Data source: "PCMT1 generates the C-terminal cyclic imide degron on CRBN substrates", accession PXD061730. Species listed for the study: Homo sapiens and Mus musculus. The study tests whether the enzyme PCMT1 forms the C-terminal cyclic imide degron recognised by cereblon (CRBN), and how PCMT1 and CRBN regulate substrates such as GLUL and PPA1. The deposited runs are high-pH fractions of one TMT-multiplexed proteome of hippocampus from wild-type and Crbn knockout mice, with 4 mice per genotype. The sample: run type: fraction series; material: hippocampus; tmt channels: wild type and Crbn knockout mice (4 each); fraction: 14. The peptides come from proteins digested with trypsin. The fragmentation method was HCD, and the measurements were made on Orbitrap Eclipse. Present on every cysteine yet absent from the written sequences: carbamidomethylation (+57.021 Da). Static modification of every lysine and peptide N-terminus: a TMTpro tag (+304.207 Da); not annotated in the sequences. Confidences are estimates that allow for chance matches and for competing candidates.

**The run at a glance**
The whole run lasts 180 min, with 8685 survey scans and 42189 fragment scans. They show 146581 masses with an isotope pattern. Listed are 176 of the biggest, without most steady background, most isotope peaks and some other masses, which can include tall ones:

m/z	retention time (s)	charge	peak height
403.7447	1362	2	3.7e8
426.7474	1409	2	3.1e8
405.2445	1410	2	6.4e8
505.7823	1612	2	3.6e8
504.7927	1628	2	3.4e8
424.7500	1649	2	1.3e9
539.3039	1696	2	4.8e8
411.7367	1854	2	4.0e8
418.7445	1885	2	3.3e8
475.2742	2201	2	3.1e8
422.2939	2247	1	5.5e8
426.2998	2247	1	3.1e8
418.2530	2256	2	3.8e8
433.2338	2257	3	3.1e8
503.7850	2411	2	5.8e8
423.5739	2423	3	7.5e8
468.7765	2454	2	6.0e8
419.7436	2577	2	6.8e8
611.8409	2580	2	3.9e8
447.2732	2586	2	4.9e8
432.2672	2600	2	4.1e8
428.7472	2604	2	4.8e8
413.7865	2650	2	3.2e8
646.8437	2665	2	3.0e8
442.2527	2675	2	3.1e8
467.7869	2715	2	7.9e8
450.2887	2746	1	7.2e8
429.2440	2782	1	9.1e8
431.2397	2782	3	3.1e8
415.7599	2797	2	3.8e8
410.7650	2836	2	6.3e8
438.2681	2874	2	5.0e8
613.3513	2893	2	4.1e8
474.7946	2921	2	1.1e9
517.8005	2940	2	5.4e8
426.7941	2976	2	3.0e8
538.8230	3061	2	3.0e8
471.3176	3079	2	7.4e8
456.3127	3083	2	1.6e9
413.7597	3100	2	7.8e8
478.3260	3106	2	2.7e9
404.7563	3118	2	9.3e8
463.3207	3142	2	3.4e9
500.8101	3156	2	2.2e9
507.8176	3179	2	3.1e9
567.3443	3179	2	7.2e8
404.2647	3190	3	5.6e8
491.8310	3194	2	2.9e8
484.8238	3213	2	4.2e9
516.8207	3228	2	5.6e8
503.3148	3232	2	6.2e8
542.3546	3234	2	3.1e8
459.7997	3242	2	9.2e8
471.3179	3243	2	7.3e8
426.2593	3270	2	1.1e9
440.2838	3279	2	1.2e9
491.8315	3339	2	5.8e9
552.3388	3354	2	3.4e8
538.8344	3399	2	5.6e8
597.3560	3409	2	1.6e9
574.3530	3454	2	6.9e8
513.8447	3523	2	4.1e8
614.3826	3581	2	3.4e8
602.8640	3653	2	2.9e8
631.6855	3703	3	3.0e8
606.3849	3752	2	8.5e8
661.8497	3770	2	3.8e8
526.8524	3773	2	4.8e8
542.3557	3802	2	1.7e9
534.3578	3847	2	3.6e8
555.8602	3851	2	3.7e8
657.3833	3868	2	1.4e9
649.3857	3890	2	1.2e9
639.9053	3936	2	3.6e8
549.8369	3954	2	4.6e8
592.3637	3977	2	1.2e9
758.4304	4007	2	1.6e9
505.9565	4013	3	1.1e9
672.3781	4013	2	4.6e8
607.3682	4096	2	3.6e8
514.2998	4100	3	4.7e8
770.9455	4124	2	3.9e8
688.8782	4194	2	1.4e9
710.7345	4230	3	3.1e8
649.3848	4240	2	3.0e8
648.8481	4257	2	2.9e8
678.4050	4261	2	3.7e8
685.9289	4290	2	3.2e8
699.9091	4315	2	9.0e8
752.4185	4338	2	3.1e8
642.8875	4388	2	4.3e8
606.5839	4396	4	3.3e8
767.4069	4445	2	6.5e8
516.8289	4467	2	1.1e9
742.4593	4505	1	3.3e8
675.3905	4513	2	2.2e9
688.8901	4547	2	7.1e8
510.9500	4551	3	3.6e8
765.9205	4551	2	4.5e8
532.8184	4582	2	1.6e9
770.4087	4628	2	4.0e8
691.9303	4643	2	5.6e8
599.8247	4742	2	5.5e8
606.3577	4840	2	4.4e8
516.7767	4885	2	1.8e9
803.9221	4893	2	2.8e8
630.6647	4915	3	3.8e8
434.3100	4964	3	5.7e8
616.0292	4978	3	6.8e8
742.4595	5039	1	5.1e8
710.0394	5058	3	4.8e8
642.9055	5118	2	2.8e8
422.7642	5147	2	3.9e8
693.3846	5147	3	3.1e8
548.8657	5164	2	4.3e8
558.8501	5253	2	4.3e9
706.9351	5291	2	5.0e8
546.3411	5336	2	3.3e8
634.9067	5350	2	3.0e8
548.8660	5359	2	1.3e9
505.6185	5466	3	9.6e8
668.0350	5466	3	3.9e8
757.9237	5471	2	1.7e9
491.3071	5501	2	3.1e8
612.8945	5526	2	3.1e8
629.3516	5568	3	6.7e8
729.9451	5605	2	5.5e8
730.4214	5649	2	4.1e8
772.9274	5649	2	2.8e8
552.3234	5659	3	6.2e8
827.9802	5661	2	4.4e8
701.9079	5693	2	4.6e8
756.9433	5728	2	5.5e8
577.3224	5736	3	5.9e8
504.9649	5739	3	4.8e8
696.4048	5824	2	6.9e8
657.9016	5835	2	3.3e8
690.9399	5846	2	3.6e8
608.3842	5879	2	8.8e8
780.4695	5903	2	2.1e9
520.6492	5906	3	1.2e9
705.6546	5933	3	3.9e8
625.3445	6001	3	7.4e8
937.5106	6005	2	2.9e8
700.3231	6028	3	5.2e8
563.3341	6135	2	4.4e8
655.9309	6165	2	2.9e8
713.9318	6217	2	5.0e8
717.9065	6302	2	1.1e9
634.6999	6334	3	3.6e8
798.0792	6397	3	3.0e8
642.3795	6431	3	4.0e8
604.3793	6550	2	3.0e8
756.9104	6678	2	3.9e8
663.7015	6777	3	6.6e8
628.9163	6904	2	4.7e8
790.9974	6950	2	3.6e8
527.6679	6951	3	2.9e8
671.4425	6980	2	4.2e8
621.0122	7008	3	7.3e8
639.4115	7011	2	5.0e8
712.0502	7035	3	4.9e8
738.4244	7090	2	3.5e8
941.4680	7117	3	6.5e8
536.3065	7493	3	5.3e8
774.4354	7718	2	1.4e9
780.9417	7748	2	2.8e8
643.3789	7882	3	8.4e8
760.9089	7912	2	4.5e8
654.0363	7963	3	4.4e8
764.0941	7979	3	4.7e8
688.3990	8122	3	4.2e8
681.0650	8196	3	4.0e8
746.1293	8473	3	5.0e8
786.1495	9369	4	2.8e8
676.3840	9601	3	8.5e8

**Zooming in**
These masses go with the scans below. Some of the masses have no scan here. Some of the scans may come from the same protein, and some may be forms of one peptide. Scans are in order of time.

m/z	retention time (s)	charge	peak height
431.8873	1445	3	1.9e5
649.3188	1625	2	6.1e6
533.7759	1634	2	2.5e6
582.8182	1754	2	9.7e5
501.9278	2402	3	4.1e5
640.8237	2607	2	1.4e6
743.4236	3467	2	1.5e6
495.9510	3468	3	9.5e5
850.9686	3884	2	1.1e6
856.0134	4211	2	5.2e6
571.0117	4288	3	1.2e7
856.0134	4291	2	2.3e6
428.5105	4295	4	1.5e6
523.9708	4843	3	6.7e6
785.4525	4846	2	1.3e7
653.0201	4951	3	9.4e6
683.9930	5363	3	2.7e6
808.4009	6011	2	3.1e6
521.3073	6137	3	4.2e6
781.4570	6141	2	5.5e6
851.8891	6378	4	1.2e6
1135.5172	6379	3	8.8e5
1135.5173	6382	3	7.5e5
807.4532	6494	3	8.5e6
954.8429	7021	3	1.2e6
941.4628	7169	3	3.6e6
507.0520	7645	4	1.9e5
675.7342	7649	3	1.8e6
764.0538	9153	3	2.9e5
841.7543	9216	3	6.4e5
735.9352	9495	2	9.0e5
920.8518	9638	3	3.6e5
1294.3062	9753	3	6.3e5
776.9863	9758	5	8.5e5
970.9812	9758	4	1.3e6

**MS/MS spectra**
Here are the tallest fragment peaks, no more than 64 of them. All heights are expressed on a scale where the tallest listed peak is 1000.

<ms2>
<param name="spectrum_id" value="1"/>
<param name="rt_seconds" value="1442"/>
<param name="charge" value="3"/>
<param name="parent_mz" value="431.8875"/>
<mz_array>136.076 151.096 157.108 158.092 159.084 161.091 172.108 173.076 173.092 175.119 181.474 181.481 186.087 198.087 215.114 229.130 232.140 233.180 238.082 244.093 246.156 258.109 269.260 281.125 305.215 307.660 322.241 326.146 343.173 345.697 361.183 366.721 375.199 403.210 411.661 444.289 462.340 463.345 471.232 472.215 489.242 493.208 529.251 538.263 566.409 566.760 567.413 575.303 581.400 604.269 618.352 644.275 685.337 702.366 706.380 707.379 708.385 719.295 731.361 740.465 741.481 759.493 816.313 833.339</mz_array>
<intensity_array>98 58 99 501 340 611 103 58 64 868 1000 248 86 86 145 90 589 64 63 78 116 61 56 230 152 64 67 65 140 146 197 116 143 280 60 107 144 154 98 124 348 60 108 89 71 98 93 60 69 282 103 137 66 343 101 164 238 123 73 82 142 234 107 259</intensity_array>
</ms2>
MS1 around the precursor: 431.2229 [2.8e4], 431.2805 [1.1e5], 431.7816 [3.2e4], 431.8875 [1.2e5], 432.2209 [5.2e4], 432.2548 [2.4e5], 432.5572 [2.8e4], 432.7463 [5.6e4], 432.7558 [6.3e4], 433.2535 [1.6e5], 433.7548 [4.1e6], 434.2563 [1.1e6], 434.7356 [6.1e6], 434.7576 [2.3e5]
Sequence: RNDDQEGR
Certainty: 99%
Protein: NFX1-type zinc finger-containing protein 1 (Znfx1, Q8R151)
Annotation:
y1-H2O+	157.108
y1-NH3+	158.092
y1+	175.119
y2-NH3+	215.114
y2+	232.140
tag ion	305.215
y3-H2O+	343.173
b3++	345.697
y3+	361.183
b4++	403.210
y4-H2O+	471.232
y4-NH3+	472.215
y4+	489.242
y5+	604.269
y6+	719.295
y7-NH3+	816.313
y7+	833.339

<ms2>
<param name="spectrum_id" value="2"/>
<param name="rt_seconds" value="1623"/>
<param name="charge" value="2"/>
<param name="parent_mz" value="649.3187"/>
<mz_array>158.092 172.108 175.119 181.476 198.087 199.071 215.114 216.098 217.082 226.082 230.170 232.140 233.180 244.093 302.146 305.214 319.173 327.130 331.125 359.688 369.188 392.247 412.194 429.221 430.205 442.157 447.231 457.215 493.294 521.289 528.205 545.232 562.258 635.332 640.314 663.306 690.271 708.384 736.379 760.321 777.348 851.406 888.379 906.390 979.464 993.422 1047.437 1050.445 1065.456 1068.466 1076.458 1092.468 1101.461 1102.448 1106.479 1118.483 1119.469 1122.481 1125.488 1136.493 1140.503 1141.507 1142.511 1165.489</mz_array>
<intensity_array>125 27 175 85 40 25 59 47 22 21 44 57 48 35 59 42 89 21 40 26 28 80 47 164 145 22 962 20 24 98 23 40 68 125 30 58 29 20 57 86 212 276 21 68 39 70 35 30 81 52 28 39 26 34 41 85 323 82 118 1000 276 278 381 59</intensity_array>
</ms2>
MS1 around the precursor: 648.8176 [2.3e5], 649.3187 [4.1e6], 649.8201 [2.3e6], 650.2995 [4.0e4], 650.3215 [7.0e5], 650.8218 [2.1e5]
Sequence: SENTDQSGR
Certainty: 99%
Protein: Ubiquitin carboxyl-terminal hydrolase 8 (Usp8, Q80U87)
Annotation:
y1-NH3+	158.092
y1+	175.119
internal NT-H2O	198.087
internal TD-H2O	199.071
y2-NH3+	215.114
internal NT	216.098
internal TD	217.082
internal EN-H2O	226.082
y2+	232.140
internal EN	244.093
y3-NH3+	302.146
tag ion	305.214
y3+	319.173
internal NTD	331.125
b1+	392.247
y4-H2O+	429.221
y4-NH3+	430.205
y4+	447.231
a2+	493.294
b2+	521.289
y5-NH3+	545.232
y5+	562.258
b3+	635.332
precursor-H2O++	640.314
y6+	663.306
a4+	708.384
b4+	736.379
y7-NH3+	760.321
y7+	777.348
b5+	851.406
y8-H2O+	888.379
y8+	906.390
b6+	979.464

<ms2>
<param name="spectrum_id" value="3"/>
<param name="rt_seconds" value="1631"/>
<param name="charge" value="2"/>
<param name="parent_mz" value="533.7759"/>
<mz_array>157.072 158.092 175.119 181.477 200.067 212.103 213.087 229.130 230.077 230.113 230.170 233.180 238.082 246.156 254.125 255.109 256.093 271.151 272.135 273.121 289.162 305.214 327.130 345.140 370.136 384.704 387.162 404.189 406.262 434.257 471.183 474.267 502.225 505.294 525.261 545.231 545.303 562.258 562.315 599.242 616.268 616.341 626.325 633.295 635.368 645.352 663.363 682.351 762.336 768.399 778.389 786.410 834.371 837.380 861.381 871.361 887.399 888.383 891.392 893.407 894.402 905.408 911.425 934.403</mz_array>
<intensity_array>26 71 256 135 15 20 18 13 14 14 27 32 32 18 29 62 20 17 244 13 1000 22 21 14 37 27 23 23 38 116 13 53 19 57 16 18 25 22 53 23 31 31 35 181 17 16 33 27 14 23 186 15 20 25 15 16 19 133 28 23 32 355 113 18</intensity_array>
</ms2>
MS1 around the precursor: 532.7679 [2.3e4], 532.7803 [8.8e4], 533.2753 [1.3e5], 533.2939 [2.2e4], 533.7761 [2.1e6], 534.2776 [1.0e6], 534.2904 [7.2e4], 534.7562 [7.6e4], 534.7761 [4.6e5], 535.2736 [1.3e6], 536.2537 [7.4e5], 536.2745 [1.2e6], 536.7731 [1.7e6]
Sequence: EAGTDNR
Certainty: 99%
Protein: tRNA (adenine(58)-N(1))-methyltransferase non-catalytic subunit TRM6 (Trmt6, Q8CE96)
Annotation:
y1-NH3+	158.092
y1+	175.119
internal AGT-H2O	212.103
internal DN	230.077
internal AGT	230.113
y2-H2O+	271.151
y2-NH3+	272.135
y5-NH3++	273.121
y2+	289.162
tag ion	305.214
internal AGTD	345.140
y3-NH3+	387.162
y3+	404.189
a1+	406.262
b1+	434.257
b2+	505.294
precursor-NH3++	525.261
y5-NH3+	545.231
y5+	562.258
b3+	562.315
y6-NH3+	616.268
y6+	633.295
a4+	635.368
b4-H2O+	645.352
b4+	663.363
b5+	778.389

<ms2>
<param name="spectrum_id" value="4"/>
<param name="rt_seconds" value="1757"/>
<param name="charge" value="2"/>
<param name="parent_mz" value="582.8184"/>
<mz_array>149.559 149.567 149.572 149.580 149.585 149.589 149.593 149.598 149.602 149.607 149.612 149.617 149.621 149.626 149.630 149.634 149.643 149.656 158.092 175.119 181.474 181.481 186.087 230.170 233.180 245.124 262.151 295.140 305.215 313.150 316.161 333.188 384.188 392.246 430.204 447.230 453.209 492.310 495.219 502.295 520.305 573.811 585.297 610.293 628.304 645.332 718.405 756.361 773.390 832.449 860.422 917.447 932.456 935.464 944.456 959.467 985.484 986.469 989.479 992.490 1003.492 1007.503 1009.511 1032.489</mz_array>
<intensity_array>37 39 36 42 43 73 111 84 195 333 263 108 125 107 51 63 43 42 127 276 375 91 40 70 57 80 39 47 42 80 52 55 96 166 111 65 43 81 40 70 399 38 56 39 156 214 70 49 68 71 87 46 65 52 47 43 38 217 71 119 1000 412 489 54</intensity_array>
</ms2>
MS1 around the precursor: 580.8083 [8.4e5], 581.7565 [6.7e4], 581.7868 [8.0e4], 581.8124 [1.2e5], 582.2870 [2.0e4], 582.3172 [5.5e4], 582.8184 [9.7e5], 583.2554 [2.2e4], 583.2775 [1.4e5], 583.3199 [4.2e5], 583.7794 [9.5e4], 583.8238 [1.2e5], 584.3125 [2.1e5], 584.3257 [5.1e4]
Sequence: SQPTNASR
Certainty: 99%
Protein: Uncharacterized protein (Carmil1, Q9CTA1)
Annotation:
y1-NH3+	158.092
y1+	175.119
y2-NH3+	245.124
y2+	262.151
internal PTN-H2O	295.140
tag ion	305.215
internal PTN	313.150
y3-NH3+	316.161
y3+	333.188
internal PTNA	384.188
b1+	392.246
y4-NH3+	430.204
y4+	447.230
a2+	492.310
b2-H2O+	502.295
b2+	520.305
precursor-H2O++	573.811
y6-NH3+	628.304
y6+	645.332
b4+	718.405
y7-NH3+	756.361
y7+	773.390
b5+	832.449

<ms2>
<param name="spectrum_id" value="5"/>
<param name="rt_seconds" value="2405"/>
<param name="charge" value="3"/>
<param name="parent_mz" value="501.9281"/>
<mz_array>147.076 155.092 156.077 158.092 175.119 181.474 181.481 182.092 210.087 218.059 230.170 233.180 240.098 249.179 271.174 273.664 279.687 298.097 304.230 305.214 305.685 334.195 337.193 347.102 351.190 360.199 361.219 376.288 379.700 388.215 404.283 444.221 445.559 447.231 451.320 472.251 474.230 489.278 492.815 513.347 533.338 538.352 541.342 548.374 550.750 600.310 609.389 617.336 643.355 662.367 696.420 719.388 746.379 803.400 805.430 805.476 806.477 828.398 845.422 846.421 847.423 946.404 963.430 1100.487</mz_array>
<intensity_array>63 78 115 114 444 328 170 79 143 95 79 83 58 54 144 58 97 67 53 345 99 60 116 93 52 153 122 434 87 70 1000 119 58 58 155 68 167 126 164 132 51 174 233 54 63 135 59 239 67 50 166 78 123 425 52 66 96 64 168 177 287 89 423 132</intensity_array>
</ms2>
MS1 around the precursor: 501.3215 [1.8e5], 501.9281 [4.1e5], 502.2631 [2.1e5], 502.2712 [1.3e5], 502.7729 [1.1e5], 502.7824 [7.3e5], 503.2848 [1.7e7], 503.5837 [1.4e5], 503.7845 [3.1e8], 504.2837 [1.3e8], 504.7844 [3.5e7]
Sequence: VHCGEQQSVR
Certainty: 99%
Protein: NFX1-type zinc finger-containing protein 1 (Znfx1, Q8R151)
Annotation:
y1-NH3+	158.092
y1+	175.119
internal CG	218.059
b2++	271.174
internal HC	298.097
tag ion	305.214
internal CGE	347.102
b3++	351.190
y3+	361.219
a1+	376.288
b4++	379.700
b1+	404.283
b5++	444.221
y4-NH3+	472.251
y4+	489.278
a2+	513.347
b2+	541.342
y9++	550.750
y5-NH3+	600.310
y5+	617.336
y6+	746.379
y7+	803.400
y8-NH3+	946.404
y8+	963.430
y9+	1100.487

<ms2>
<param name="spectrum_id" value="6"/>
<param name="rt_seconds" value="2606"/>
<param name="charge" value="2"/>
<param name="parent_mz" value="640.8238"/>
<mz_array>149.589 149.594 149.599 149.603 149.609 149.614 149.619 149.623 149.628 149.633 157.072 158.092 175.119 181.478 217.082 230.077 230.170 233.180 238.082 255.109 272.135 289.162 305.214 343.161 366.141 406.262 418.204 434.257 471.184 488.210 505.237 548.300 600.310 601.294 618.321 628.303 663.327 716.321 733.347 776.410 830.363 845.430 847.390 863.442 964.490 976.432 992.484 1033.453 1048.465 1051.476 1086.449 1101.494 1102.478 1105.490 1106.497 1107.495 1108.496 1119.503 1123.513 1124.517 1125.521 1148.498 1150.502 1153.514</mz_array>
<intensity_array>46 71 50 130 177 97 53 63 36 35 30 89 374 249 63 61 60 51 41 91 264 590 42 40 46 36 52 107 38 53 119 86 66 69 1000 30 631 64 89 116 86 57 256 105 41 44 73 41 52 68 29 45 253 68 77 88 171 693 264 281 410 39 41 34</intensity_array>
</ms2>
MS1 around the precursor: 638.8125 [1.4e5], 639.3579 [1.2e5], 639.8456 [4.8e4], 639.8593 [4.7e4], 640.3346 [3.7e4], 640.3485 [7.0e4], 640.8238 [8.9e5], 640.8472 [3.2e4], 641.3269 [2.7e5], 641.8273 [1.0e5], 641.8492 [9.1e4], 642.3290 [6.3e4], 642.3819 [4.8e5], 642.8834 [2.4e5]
Sequence: ENDISENR
Certainty: 99%
Protein: Trimethylguanosine synthase (Tgs1, Q923W1)
Annotation:
y1-NH3+	158.092
y1+	175.119
internal SE	217.082
internal ND	230.077
y2-NH3+	272.135
y2+	289.162
tag ion	305.214
internal NDI	343.161
a1+	406.262
y3+	418.204
b1+	434.257
y4-NH3+	488.210
y4+	505.237
b2+	548.300
y5-H2O+	600.310
y5-NH3+	601.294
y5+	618.321
b3+	663.327
y6-NH3+	716.321
y6+	733.347
b4+	776.410
y7-NH3+	830.363
b5-H2O+	845.430
y7+	847.390
b5+	863.442
a6+	964.490
b6+	992.484

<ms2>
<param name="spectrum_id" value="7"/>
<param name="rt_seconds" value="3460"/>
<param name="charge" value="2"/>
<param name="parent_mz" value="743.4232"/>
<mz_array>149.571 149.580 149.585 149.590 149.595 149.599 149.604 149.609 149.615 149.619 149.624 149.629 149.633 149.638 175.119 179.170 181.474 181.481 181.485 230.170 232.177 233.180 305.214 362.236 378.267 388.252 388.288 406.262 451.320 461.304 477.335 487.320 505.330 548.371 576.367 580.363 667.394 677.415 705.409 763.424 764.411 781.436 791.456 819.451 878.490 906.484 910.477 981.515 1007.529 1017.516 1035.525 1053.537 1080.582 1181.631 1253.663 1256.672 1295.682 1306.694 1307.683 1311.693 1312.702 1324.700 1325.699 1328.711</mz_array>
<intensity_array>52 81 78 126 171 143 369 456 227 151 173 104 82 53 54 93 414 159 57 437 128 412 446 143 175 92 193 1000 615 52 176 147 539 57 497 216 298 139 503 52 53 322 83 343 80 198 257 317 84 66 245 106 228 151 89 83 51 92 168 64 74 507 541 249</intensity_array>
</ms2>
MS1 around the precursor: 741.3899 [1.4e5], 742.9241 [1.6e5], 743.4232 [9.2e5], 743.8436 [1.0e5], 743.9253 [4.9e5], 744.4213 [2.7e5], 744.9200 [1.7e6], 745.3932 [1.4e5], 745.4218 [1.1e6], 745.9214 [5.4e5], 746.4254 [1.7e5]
Sequence: TVAENSEK
Certainty: 99%
Protein: Rho GTPase-activating protein 21 (Arhgap21, Q6DFV3)
Annotation:
tag ion	305.214
a1+	378.267
b1+	406.262
y1+	451.320
a2+	477.335
b2-H2O+	487.320
b2+	505.330
a3+	548.371
b3+	576.367
y2+	580.363
y3+	667.394
a4+	677.415
b4+	705.409
y4-H2O+	763.424
y4-NH3+	764.411
y4+	781.436
a5+	791.456
b5+	819.451
a6+	878.490
b6+	906.484
y5+	910.477
y6+	981.515
a7+	1007.529
b7-H2O+	1017.516
b7+	1035.525
y7+	1080.582

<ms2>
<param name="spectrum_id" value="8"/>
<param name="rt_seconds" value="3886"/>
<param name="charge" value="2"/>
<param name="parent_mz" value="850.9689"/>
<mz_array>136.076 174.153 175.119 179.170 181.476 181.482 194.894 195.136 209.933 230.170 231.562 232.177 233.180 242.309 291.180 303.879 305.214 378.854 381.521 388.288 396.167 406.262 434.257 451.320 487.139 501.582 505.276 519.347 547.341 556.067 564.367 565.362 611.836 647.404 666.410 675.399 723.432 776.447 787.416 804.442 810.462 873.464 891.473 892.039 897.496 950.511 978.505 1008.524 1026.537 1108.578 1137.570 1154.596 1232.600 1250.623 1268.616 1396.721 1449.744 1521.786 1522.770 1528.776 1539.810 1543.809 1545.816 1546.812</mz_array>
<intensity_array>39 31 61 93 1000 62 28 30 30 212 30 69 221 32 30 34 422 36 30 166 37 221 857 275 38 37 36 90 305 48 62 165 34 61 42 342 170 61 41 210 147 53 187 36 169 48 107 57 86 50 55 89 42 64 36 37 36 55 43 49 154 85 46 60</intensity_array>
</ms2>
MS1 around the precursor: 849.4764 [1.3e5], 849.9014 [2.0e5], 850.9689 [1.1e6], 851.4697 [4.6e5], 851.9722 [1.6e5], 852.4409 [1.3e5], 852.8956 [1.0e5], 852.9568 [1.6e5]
Sequence: ELQESSGTNK
Certainty: 99%
Protein: Trimethylguanosine synthase (Tgs1, Q923W1)
Annotation:
tag ion	305.214
a1+	406.262
b1+	434.257
y1+	451.320
a2+	519.347
b2+	547.341
y2+	565.362
a3+	647.404
y3+	666.410
b3+	675.399
y4+	723.432
a4+	776.447
b4-NH3+	787.416
b4+	804.442
y5+	810.462
b5-H2O+	873.464
b5+	891.473
y6+	897.496
a6+	950.511
b6+	978.505
y7-H2O+	1008.524
y7+	1026.537
y8-NH3+	1137.570
y8+	1154.596
b9-H2O+	1232.600
b9+	1250.623

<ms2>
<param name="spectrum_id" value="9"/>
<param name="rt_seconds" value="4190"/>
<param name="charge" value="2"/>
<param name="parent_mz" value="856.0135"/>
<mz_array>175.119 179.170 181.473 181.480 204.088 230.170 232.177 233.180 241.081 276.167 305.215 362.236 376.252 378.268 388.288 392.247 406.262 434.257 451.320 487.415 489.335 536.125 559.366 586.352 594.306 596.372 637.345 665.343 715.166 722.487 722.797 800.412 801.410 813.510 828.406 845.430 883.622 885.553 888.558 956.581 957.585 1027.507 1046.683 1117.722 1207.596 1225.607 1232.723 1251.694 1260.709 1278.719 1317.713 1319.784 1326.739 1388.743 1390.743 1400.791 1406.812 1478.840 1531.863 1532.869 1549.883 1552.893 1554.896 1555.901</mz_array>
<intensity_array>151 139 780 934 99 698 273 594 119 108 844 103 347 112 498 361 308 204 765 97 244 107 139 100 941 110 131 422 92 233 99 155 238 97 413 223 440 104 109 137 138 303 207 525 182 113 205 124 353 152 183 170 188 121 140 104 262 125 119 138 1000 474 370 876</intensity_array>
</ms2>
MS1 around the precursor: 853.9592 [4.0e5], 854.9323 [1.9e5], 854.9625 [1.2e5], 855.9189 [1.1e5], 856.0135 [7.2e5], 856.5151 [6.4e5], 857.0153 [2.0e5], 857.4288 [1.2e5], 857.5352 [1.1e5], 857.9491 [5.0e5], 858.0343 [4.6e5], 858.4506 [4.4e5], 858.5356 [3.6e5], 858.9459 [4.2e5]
Sequence: SSDAYKK
Certainty: 95%
Protein: Synaptosomal-associated protein 25 (Snap25, P60879)
Annotation:
tag ion	305.215
b1+	392.247
y1+	451.320
y4++	559.366
b3+	594.306
a4+	637.345
b4+	665.343
a5+	800.412
b5+	828.406
y2+	883.622
y3+	1046.683
y4+	1117.722
b6+	1260.709
y6+	1319.784

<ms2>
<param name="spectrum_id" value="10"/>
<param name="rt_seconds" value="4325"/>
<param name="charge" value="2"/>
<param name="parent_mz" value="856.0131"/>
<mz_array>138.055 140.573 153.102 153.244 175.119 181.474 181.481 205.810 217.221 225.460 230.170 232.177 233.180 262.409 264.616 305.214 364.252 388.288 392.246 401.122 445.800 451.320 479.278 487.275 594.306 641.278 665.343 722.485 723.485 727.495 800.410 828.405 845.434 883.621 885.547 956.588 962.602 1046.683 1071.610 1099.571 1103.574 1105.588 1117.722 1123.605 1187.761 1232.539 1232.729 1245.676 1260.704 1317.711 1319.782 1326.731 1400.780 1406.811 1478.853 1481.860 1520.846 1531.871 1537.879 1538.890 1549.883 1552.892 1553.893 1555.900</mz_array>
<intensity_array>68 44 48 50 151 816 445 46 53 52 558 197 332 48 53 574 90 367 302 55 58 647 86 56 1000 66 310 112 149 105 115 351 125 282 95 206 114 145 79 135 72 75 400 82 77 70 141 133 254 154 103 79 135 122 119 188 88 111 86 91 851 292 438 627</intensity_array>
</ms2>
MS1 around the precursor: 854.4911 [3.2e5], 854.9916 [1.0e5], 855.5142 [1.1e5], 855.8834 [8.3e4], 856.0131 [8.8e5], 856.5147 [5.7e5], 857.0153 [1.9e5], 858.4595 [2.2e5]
Same precursor as scan 9, but 2 min later. The peaks in common include that scan's b4+, b5+, b6+, y1+, y2+, y3+, y4+ and y6+.
Sequence: SSDAYKK
Certainty: 99%
Protein: Synaptosomal-associated protein 25 (Snap25, P60879)
Annotation:
tag ion	305.214
a1+	364.252
b1+	392.246
y1+	451.320
b2+	479.278
b3+	594.306
b4+	665.343
a5+	800.410
b5+	828.405
y2+	883.621
y3+	1046.683
y4+	1117.722
b6+	1260.704
y6+	1319.782

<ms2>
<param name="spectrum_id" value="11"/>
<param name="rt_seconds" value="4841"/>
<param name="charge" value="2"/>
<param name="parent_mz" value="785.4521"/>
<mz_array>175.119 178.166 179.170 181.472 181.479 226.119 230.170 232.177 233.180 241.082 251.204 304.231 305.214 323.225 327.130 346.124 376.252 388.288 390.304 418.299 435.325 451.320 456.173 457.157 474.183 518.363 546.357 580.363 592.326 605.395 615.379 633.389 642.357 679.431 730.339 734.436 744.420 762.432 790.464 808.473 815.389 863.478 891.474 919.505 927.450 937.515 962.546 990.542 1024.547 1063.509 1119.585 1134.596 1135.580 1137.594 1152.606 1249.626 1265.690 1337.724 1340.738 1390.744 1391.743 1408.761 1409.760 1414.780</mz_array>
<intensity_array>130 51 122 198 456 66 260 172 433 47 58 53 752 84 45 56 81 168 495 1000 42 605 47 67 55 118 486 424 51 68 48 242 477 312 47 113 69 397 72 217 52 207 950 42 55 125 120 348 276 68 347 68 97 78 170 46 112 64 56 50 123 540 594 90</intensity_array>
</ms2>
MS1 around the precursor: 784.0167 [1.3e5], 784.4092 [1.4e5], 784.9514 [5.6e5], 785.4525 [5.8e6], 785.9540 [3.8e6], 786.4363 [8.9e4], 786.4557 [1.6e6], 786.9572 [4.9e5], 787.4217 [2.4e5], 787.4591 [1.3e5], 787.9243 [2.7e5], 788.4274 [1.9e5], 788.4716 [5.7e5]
Sequence: LQSEEVEK
Certainty: 99%
Protein: Calcium/calmodulin-dependent protein kinase type IV (Camk4, P08414)
Annotation:
tag ion	305.214
internal SEE	346.124
a1+	390.304
b1+	418.299
y1+	451.320
internal QSEE	474.183
a2+	518.363
b2+	546.357
y2+	580.363
a3+	605.395
b3-H2O+	615.379
b3+	633.389
y3+	679.431
a4+	734.436
b4-H2O+	744.420
b4+	762.432
y4-H2O+	790.464
y4+	808.473
a5+	863.478
b5+	891.474
y5-H2O+	919.505
y5+	937.515
a6+	962.546
b6+	990.542
y6+	1024.547
b7+	1119.585
y7-H2O+	1134.596
y7-NH3+	1135.580
y7+	1152.606

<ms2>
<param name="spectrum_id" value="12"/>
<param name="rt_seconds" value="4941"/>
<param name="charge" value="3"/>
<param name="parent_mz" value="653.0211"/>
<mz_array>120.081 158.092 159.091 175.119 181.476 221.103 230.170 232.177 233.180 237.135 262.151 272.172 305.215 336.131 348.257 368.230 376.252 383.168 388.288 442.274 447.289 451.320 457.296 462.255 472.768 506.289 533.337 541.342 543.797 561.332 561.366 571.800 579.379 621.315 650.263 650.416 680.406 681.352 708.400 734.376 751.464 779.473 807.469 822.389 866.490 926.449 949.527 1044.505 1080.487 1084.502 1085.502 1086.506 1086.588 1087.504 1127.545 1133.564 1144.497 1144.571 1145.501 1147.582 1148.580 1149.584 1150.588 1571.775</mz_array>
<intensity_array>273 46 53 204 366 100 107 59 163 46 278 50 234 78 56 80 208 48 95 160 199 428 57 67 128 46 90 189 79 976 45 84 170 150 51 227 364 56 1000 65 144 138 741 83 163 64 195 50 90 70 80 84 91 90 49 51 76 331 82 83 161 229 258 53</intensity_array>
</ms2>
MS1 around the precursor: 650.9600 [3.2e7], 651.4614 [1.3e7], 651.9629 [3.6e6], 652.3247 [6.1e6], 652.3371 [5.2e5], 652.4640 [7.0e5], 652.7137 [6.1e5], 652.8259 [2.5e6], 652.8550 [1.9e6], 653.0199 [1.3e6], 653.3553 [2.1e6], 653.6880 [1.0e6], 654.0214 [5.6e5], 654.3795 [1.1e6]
Sequence: AANFVHM(ox)DTAQK
Certainty: 99%
Protein: Calcium/calmodulin-dependent protein kinase type IV (Camk4, P08414)
Annotation:
imm(F)	120.081
internal VH	237.135
tag ion	305.215
a1+	348.257
b1+	376.252
b2+	447.289
y1+	451.320
b6++	472.768
a3+	533.337
b3+	561.332
y2-H2O+	561.366
y2+	579.379
y3+	650.416
a4+	680.406
b4+	708.400
y4+	751.464
a5+	779.473
b5+	807.469
y5+	866.490
y6-CH4SO+	949.527
y7-CH4SO+	1086.588
y7-NH3+	1133.564
y7+	1150.588

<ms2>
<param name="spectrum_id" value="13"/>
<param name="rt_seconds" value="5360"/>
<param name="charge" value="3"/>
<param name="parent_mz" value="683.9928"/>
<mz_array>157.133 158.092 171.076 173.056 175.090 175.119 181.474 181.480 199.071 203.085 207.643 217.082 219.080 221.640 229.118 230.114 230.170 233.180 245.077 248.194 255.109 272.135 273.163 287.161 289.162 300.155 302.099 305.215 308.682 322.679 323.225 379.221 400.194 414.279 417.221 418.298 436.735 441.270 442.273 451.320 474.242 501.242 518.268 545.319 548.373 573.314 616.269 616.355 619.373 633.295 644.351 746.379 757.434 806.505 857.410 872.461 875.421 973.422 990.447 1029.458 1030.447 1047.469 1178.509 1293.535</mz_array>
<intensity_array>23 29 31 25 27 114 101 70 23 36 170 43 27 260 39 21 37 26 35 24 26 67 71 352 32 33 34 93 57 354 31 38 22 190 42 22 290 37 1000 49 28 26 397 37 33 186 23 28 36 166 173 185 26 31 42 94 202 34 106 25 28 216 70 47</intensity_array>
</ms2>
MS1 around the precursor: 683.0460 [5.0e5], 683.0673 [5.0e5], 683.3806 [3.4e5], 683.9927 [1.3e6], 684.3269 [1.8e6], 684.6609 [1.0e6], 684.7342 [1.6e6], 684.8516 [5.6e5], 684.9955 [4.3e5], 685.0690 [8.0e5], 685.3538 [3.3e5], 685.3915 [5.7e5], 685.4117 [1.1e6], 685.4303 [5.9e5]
Sequence: HMALDMGN(deam)EIDTQNR
Certainty: 99%
Protein: Synaptosomal-associated protein 25 (Snap25, P60879)
Annotation:
y1-NH3+	158.092
internal GN(deam)	173.056
internal MA-CO	175.090
y1+	175.119
internal DT-H2O	199.071
internal MA	203.085
internal DT	217.082
b1++	221.640
internal LD	229.118
internal TQ	230.114
internal N(deam)E	245.077
y2-NH3+	272.135
b2++	287.161
y2+	289.162
internal ALD	300.155
internal GN(deam)E	302.099
tag ion	305.215
b3++	322.679
b4++	379.221
y3-NH3+	400.194
a1+	414.279
y3+	417.221
b5++	436.735
b1+	442.273
y4-NH3+	501.242
y4+	518.268
a2+	545.319
b2+	573.314
y5-NH3+	616.269
a3+	616.355
y5+	633.295
b3+	644.351
y6+	746.379
b4+	757.434
y7-H2O+	857.410
b5+	872.461
y7+	875.421
y8-NH3+	973.422
y8+	990.447
y9-H2O+	1029.458
y9-NH3+	1030.447
y9+	1047.469
y10+	1178.509
y11+	1293.535

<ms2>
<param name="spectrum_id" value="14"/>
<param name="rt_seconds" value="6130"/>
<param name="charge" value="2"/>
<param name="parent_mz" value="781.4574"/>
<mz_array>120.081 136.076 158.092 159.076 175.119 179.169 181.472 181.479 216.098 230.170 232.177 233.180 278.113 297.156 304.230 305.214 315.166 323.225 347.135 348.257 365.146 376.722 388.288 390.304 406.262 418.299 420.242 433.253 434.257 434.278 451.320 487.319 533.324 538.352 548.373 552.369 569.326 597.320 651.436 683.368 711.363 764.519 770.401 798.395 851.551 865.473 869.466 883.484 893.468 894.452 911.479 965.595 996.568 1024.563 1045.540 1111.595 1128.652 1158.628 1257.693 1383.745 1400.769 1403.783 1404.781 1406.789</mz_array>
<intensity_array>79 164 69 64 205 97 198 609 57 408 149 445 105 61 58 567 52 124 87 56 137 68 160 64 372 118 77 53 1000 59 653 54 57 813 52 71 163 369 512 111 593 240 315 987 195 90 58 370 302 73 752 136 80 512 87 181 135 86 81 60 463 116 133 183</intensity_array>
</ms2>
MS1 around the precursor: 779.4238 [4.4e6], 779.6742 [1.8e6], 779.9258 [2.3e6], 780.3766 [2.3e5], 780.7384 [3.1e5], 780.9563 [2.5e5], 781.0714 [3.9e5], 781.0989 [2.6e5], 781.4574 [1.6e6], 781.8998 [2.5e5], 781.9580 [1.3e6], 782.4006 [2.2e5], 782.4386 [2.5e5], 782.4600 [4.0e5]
Sequence: EYNSLLSK
Certainty: 99%
Protein: Rho GTPase-activating protein 21 (Arhgap21, Q6DFV3)
Annotation:
imm(Y)	136.076
internal YN	278.113
internal NSL-H2O	297.156
tag ion	305.214
internal NSL	315.166
internal YNS-H2O	347.135
internal YNS	365.146
a1+	406.262
b1+	434.257
y1+	451.320
y2+	538.352
a2+	569.326
b2+	597.320
y3+	651.436
a3+	683.368
b3+	711.363
y4+	764.519
a4+	770.401
b4+	798.395
y5+	851.551
a5+	883.484
b5-H2O+	893.468
b5-NH3+	894.452
b5+	911.479
y6+	965.595
a6+	996.568
b6+	1024.563
b7+	1111.595
y7+	1128.652

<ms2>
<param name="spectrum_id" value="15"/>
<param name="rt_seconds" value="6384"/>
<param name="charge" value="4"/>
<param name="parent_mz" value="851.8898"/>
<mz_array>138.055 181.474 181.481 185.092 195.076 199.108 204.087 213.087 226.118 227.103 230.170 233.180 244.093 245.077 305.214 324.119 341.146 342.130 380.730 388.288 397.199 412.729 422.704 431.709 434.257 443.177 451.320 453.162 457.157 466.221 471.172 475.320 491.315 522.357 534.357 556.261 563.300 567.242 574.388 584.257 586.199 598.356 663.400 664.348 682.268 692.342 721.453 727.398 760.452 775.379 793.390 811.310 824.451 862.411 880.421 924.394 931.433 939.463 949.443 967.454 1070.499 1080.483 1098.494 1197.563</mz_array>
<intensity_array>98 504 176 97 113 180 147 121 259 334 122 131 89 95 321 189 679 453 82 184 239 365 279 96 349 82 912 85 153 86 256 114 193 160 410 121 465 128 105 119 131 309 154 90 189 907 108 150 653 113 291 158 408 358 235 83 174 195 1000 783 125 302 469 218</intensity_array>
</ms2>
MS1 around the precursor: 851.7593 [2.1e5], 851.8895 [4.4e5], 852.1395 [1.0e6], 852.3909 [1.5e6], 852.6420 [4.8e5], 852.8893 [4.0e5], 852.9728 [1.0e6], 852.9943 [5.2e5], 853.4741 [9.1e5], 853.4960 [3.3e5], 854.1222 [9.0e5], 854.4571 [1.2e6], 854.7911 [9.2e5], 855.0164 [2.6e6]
Sequence: EEETSSMVPQDPEDELETDDPEM(ox)K
Certainty: 99%
Protein: Calcium/calmodulin-dependent protein kinase type IV (Camk4, P08414)
Annotation:
internal DP-CO	185.092
internal PE-CO	199.108
internal DP	213.087
internal PQ	226.118
internal PE	227.103
internal QD	244.093
internal ED	245.077
tag ion	305.214
internal DPE-H2O	324.119
internal PQD	341.146
internal DPE	342.130
y4-CH4SO++	380.730
y4++	412.729
b1+	434.257
y1+	451.320
internal DPED	457.157
internal PEDE	471.172
y2-CH4SO+	534.357
b2+	563.300
internal PQDPE	567.242
internal PEDEL	584.257
y2+	598.356
y3-CH4SO+	663.400
a3+	664.348
internal PQDPED	682.268
b3+	692.342
y3+	727.398
y4-CH4SO+	760.452
b4-H2O+	775.379
b4+	793.390
y4+	824.451
b5-H2O+	862.411
b5+	880.421
a6+	939.463
b6-H2O+	949.443
b6+	967.454
a7+	1070.499
b7-H2O+	1080.483
b7+	1098.494
b8+	1197.563

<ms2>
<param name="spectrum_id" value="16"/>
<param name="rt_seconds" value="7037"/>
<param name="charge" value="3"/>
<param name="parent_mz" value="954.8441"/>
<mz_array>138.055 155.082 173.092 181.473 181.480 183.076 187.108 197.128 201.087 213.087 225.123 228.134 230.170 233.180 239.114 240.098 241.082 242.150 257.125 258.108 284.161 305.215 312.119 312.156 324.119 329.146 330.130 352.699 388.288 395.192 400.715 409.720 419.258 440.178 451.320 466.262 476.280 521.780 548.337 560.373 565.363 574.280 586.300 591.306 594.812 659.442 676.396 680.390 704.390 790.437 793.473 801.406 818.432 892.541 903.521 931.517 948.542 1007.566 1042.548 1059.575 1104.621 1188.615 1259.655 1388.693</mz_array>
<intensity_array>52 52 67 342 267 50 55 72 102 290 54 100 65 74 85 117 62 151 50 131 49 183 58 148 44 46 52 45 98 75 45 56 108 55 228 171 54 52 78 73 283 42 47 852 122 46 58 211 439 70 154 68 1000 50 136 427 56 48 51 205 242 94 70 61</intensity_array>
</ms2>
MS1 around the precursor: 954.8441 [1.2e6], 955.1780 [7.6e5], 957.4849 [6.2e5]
Sequence: NGDINLQEAEIQQPDVLDNK at M+1
Certainty: 99%
Protein: Rho GTPase-activating protein 21 (Arhgap21, Q6DFV3)
Annotation:
internal EA-CO	173.092
internal EA-H2O	183.076
internal EA	201.087
internal PD	213.087
internal IN	228.134
internal QE-H2O	240.098
internal LQ	242.150
internal QQ	257.125
internal QE	258.108
tag ion	305.215
internal EAE-H2O	312.119
internal PDV	312.156
internal QEA	329.146
internal EAE	330.130
b1+	419.258
y1+	451.320
b2+	476.280
y2-NH3+	548.337
y2+	565.363
b3-NH3+	574.280
b3+	591.306
a4+	676.396
y3+	680.390
b4+	704.390
a5+	790.437
y4+	793.473
b5-NH3+	801.406
b5+	818.432
y5+	892.541
a6+	903.521
b6+	931.517
y6+	1007.566
b7-NH3+	1042.548
b7+	1059.575
y7+	1104.621
b8+	1188.615
b9+	1259.655
b10+	1388.693

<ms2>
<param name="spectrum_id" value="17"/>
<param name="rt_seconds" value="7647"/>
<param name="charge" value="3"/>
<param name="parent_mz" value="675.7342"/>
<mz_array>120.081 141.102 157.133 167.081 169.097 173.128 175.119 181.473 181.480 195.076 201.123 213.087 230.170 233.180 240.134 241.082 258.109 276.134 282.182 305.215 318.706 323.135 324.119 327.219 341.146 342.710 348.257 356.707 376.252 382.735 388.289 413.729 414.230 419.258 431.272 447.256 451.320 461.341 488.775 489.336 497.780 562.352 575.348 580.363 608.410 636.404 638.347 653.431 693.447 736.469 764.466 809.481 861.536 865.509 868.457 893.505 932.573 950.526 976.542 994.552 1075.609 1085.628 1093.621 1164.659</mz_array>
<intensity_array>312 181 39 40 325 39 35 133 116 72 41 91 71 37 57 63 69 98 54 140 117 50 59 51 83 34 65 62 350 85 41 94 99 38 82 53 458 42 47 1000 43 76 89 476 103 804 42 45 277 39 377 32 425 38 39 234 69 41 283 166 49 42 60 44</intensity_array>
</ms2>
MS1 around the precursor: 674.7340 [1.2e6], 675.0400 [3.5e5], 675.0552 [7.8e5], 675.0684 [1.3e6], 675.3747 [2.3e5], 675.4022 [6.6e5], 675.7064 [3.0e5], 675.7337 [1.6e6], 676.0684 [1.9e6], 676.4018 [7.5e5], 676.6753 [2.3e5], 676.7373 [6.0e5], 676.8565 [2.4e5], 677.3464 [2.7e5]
Sequence: ALFQETVAPAIEK
Certainty: 99%
Protein: Large ribosomal subunit protein mL41 (Mrpl41, Q9CQN7)
Annotation:
imm(F)	120.081
internal AP-CO	141.102
internal AP	169.097
internal TV-CO	173.128
internal TV	201.123
internal APA	240.134
internal QE	258.109
internal FQ	276.134
internal PAI	282.182
tag ion	305.215
a1+	348.257
b1+	376.252
y5++	431.272
y1+	451.320
a2+	461.341
b2+	489.336
y2-H2O+	562.352
y2+	580.363
a3+	608.410
b3+	636.404
y3+	693.447
a4+	736.469
b4+	764.466
y5+	861.536
a5+	865.509
b5+	893.505
y6+	932.573
b6-H2O+	976.542
b6+	994.552
b7-H2O+	1075.609
b7+	1093.621
b8+	1164.659

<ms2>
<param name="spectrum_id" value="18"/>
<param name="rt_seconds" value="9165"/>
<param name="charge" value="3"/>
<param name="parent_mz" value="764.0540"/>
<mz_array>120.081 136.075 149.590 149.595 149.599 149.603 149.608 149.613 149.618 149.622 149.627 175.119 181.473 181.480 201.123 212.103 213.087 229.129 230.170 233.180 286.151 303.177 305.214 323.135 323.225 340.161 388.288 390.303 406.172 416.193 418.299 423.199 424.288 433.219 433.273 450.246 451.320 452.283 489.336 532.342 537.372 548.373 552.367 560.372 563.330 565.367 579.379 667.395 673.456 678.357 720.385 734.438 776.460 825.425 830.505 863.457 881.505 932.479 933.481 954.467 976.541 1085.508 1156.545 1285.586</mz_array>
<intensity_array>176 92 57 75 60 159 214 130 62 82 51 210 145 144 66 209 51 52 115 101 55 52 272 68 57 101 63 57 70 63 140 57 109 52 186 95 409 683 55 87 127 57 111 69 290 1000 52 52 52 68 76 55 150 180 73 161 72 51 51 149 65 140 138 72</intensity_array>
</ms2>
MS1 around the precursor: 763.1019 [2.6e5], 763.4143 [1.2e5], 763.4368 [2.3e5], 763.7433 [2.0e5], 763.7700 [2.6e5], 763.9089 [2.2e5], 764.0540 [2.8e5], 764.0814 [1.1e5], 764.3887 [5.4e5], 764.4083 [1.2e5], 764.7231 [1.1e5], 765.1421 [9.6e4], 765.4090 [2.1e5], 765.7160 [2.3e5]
Sequence: FIPNQTEAMEFDIFQR
Certainty: 99%
Protein: Band 4.1-like protein 4B (Epb41l4b, Q9JMC8)
Annotation:
imm(F)	120.081
y1+	175.119
internal PN	212.103
y2-NH3+	286.151
y2+	303.177
tag ion	305.214
internal PNQ	340.161
a1+	424.288
y3-NH3+	433.219
y3+	450.246
b1+	452.283
a2+	537.372
y4+	563.330
b2+	565.367
y5+	678.357
b4+	776.460
y6+	825.425
y7+	954.467
y8+	1085.508
y9+	1156.545
y10+	1285.586

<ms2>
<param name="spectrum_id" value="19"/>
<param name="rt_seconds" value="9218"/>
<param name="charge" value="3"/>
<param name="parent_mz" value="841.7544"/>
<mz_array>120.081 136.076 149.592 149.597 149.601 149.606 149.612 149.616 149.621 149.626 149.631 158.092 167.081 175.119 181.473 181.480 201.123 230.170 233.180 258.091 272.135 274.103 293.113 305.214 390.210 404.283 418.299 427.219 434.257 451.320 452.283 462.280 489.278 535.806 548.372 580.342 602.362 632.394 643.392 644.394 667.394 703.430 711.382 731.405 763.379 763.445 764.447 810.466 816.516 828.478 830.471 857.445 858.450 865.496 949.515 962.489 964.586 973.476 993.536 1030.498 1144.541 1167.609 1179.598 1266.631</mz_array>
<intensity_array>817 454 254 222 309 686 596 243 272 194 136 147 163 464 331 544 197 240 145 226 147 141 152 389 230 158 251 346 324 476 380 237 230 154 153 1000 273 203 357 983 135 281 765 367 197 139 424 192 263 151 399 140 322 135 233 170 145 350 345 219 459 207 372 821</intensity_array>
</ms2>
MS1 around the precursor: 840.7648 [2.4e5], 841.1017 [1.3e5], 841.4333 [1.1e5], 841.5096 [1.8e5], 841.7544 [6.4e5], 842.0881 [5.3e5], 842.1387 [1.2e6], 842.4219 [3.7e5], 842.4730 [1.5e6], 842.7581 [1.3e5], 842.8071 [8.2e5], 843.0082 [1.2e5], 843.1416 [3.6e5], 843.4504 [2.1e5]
Sequence: FQMFDGNISGEYVELVTNR
Certainty: 99%
Protein: Activator of 90 kDa heat shock protein ATPase homolog 2 (Ahsa2, Q8N9S3)
Annotation:
imm(F)	120.081
imm(Y)	136.076
y1-NH3+	158.092
y1+	175.119
internal IS	201.123
y2-NH3+	272.135
internal SGE	274.103
internal EY	293.113
tag ion	305.214
y3+	390.210
b1+	452.283
y4+	489.278
b2+	580.342
y5+	602.362
b3+	711.382
y6+	731.405
y7+	830.471
b4+	858.450
b5+	973.476
y8+	993.536
b6+	1030.498
b7+	1144.541
y10+	1179.598
y11+	1266.631

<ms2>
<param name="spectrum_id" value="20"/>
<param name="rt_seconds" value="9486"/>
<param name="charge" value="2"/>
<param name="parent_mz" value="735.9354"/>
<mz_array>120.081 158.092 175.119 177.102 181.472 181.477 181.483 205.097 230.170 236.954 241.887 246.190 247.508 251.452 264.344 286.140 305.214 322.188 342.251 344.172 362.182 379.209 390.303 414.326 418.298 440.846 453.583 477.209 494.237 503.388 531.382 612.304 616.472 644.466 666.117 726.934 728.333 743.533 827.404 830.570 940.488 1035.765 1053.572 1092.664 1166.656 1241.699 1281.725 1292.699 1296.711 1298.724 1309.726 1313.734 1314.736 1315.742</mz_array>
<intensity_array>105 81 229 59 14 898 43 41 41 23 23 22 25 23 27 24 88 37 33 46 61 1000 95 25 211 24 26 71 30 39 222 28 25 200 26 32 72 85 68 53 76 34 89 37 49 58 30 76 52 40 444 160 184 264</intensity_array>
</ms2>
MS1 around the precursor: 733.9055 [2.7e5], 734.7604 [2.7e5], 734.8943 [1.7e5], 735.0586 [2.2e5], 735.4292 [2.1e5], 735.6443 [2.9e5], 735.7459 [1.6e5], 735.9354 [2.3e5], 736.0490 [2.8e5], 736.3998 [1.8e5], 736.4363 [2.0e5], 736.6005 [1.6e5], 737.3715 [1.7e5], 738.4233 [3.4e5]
Sequence: LLLVSFDGFR
Certainty: 99%
Protein: Bis(5'-adenosyl)-triphosphatase enpp4 (Enpp4, Q8BTJ4) (or a close relative)
Annotation:
imm(F)	120.081
y1-NH3+	158.092
y1+	175.119
internal GF-CO	177.102
internal GF	205.097
tag ion	305.214
y2+	322.188
y3-NH3+	362.182
y3+	379.209
a1+	390.303
b1+	418.298
y4-NH3+	477.209
y4+	494.237
a2+	503.388
b2+	531.382
a3+	616.472
b3+	644.466
precursor-H2O++	726.934
y6+	728.333
b4+	743.533
y7+	827.404
b5+	830.570
y8+	940.488
y9+	1053.572
b7+	1092.664

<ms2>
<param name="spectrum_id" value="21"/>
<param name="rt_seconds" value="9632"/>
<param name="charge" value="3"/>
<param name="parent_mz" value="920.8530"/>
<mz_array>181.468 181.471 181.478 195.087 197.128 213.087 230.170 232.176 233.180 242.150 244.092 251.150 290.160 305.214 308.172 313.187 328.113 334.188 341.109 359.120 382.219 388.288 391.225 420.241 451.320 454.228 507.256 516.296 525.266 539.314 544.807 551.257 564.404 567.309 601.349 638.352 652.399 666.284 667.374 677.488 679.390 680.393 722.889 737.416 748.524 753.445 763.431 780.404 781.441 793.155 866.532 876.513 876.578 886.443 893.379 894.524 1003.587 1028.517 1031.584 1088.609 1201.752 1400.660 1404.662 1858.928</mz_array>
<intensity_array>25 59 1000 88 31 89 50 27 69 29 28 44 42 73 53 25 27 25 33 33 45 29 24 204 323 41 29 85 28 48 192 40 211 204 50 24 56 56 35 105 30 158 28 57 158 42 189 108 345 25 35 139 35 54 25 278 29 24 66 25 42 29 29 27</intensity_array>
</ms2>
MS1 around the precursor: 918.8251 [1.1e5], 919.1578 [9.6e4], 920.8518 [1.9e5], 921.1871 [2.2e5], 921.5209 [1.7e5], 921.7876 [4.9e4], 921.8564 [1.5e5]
Sequence: DFLTLHGLQDDPDLQALLK
Certainty: 99%
Protein: 1-phosphatidylinositol 4,5-bisphosphate phosphodiesterase delta-1 (Plcd1, Q8R3B1)
Annotation:
internal HG	195.087
internal DP	213.087
internal LQ	242.150
internal QD	244.092
internal LH	251.150
tag ion	305.214
internal LHG	308.172
internal LQA	313.187
internal DDP	328.113
internal QDD	359.120
b1+	420.241
y1+	451.320
internal PDLQ	454.228
b6++	516.296
internal PDLQA	525.266
a2+	539.314
b7++	544.807
y2+	564.404
b2+	567.309
b8++	601.349
internal PDLQAL	638.352
a3+	652.399
y3+	677.488
b3+	680.393
b10++	722.889
y4+	748.524
a4+	753.445
b4-H2O+	763.431
b11++	780.404
b4+	781.441
a5+	866.532
b5-H2O+	876.513
y5+	876.578
b13++	886.443
b5+	894.524
a6+	1003.587
b6+	1031.584
b7+	1088.609
y8+	1201.752

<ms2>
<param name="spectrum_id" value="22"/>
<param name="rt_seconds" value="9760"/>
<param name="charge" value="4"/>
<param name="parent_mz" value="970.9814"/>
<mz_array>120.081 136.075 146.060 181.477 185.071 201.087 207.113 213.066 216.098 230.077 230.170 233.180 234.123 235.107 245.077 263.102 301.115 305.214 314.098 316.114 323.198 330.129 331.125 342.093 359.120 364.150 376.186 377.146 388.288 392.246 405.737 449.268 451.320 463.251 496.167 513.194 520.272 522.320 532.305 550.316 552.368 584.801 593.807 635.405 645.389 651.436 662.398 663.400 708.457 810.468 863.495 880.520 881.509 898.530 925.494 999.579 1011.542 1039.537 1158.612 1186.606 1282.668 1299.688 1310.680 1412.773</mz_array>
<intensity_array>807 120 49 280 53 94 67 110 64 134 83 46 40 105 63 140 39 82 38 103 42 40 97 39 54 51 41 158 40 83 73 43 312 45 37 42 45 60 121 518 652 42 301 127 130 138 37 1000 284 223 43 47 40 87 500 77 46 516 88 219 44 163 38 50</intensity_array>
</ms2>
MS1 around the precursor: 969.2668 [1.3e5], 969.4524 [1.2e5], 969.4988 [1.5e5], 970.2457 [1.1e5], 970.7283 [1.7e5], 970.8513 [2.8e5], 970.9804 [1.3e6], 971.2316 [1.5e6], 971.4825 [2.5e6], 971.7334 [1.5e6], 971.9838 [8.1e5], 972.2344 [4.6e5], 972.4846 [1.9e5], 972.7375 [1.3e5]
Sequence: SGTIFDNFLITNDEAYAEEFGNETW(kyn)GVTK
Certainty: 90%
Protein: Calreticulin (Calr, P14211)
Annotation:
imm(F)	120.081
imm(Y)	136.075
internal EA	201.087
internal AY-CO	207.113
internal TN	216.098
internal DN	230.077
internal AY	235.107
internal DE	245.077
internal FD	263.102
internal GNE	301.115
tag ion	305.214
internal DEA	316.114
internal AEE	330.129
internal TND	331.125
internal NDE	359.120
internal EAY	364.150
internal IFD	376.186
internal FDN	377.146
b1+	392.246
b2+	449.268
y1+	451.320
a3+	522.320
b3-H2O+	532.305
b3+	550.316
y2+	552.368
a4+	635.405
b4-H2O+	645.389
y3+	651.436
b4+	663.400
y4+	708.457
b5+	810.468
y5-H2O+	880.520
y5-NH3+	881.509
y5+	898.530
b6+	925.494
y6+	999.579
a7+	1011.542
b7+	1039.537
a8+	1158.612
b8+	1186.606
b9-NH3+	1282.668
b9+	1299.688
b10+	1412.773

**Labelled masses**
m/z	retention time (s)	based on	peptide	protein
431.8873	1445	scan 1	RNDDQEGR	Znfx1
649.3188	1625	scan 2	SENTDQSGR	Usp8
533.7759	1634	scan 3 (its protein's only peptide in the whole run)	EAGTDNR	Trmt6 (rests on one peptide)
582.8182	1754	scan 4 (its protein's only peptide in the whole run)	SQPTNASR	Carmil1 (rests on one peptide)
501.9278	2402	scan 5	VHCGEQQSVR	Znfx1
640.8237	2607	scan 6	ENDISENR	Tgs1
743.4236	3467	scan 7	TVAENSEK	Arhgap21
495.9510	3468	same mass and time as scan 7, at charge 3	TVAENSEK	Arhgap21
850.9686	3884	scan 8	ELQESSGTNK	Tgs1
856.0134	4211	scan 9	SSDAYKK	Snap25
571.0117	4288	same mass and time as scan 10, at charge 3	SSDAYKK	Snap25
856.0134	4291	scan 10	SSDAYKK	Snap25
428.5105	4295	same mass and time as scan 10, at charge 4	SSDAYKK	Snap25
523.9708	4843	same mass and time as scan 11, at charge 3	LQSEEVEK	Camk4
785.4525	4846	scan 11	LQSEEVEK	Camk4
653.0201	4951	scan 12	AANFVHM(ox)DTAQK	Camk4
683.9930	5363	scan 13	HMALDMGN(deam)EIDTQNR	Snap25
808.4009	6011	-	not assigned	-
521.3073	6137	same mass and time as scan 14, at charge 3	EYNSLLSK	Arhgap21
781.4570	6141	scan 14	EYNSLLSK	Arhgap21
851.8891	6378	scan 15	EEETSSMVPQDPEDELETDDPEM(ox)K	Camk4
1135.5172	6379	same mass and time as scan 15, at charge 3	EEETSSMVPQDPEDELETDDPEM(ox)K	Camk4
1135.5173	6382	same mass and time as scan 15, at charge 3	EEETSSMVPQDPEDELETDDPEM(ox)K	Camk4
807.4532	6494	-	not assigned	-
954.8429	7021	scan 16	NGDINLQEAEIQQPDVLDNK at M+1	Arhgap21
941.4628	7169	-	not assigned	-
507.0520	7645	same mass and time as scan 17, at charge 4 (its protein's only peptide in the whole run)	ALFQETVAPAIEK	Mrpl41 (rests on one peptide)
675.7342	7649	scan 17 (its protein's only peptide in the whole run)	ALFQETVAPAIEK	Mrpl41 (rests on one peptide)
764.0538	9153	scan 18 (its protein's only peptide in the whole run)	FIPNQTEAMEFDIFQR	Epb41l4b (rests on one peptide)
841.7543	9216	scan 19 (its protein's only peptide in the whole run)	FQMFDGNISGEYVELVTNR	Ahsa2 (rests on one peptide)
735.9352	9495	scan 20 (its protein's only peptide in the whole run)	LLLVSFDGFR	Enpp4 (or a close relative) (rests on one peptide)
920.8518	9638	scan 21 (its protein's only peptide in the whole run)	DFLTLHGLQDDPDLQALLK	Plcd1 (rests on one peptide)
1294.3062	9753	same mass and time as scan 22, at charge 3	SGTIFDNFLITNDEAYAEEFGNETW(kyn)GVTK	Calr
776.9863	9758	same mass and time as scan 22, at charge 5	SGTIFDNFLITNDEAYAEEFGNETW(kyn)GVTK	Calr
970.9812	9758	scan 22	SGTIFDNFLITNDEAYAEEFGNETW(kyn)GVTK	Calr

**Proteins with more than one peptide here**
- Scans 1 and 5: 2 peptides of NFX1-type zinc finger-containing protein 1 (Znfx1, Q8R151). These scans cover residues 99-106 and 1714-1723 of its 1909 residues.
- Scans 6 and 8: 2 peptides of Trimethylguanosine synthase (Tgs1, Q923W1). These scans cover residues 366-373 and 381-390 of its 853 residues.
- Scans 7, 14 and 16: 3 peptides of Rho GTPase-activating protein 21 (Arhgap21, Q6DFV3). These scans cover residues 707-726, 1054-1061 and 1277-1284 of its 1945 residues.
- Scans 9, 10 and 13: 2 peptides of Synaptosomal-associated protein 25 (Snap25, P60879). These scans cover residues 97-103 and 162-176 of its 206 residues.
- Scans 11, 12 and 15: 3 peptides of Calcium/calmodulin-dependent protein kinase type IV (Camk4, P08414). These scans cover residues 300-311, 394-401 and 407-430 of its 469 residues.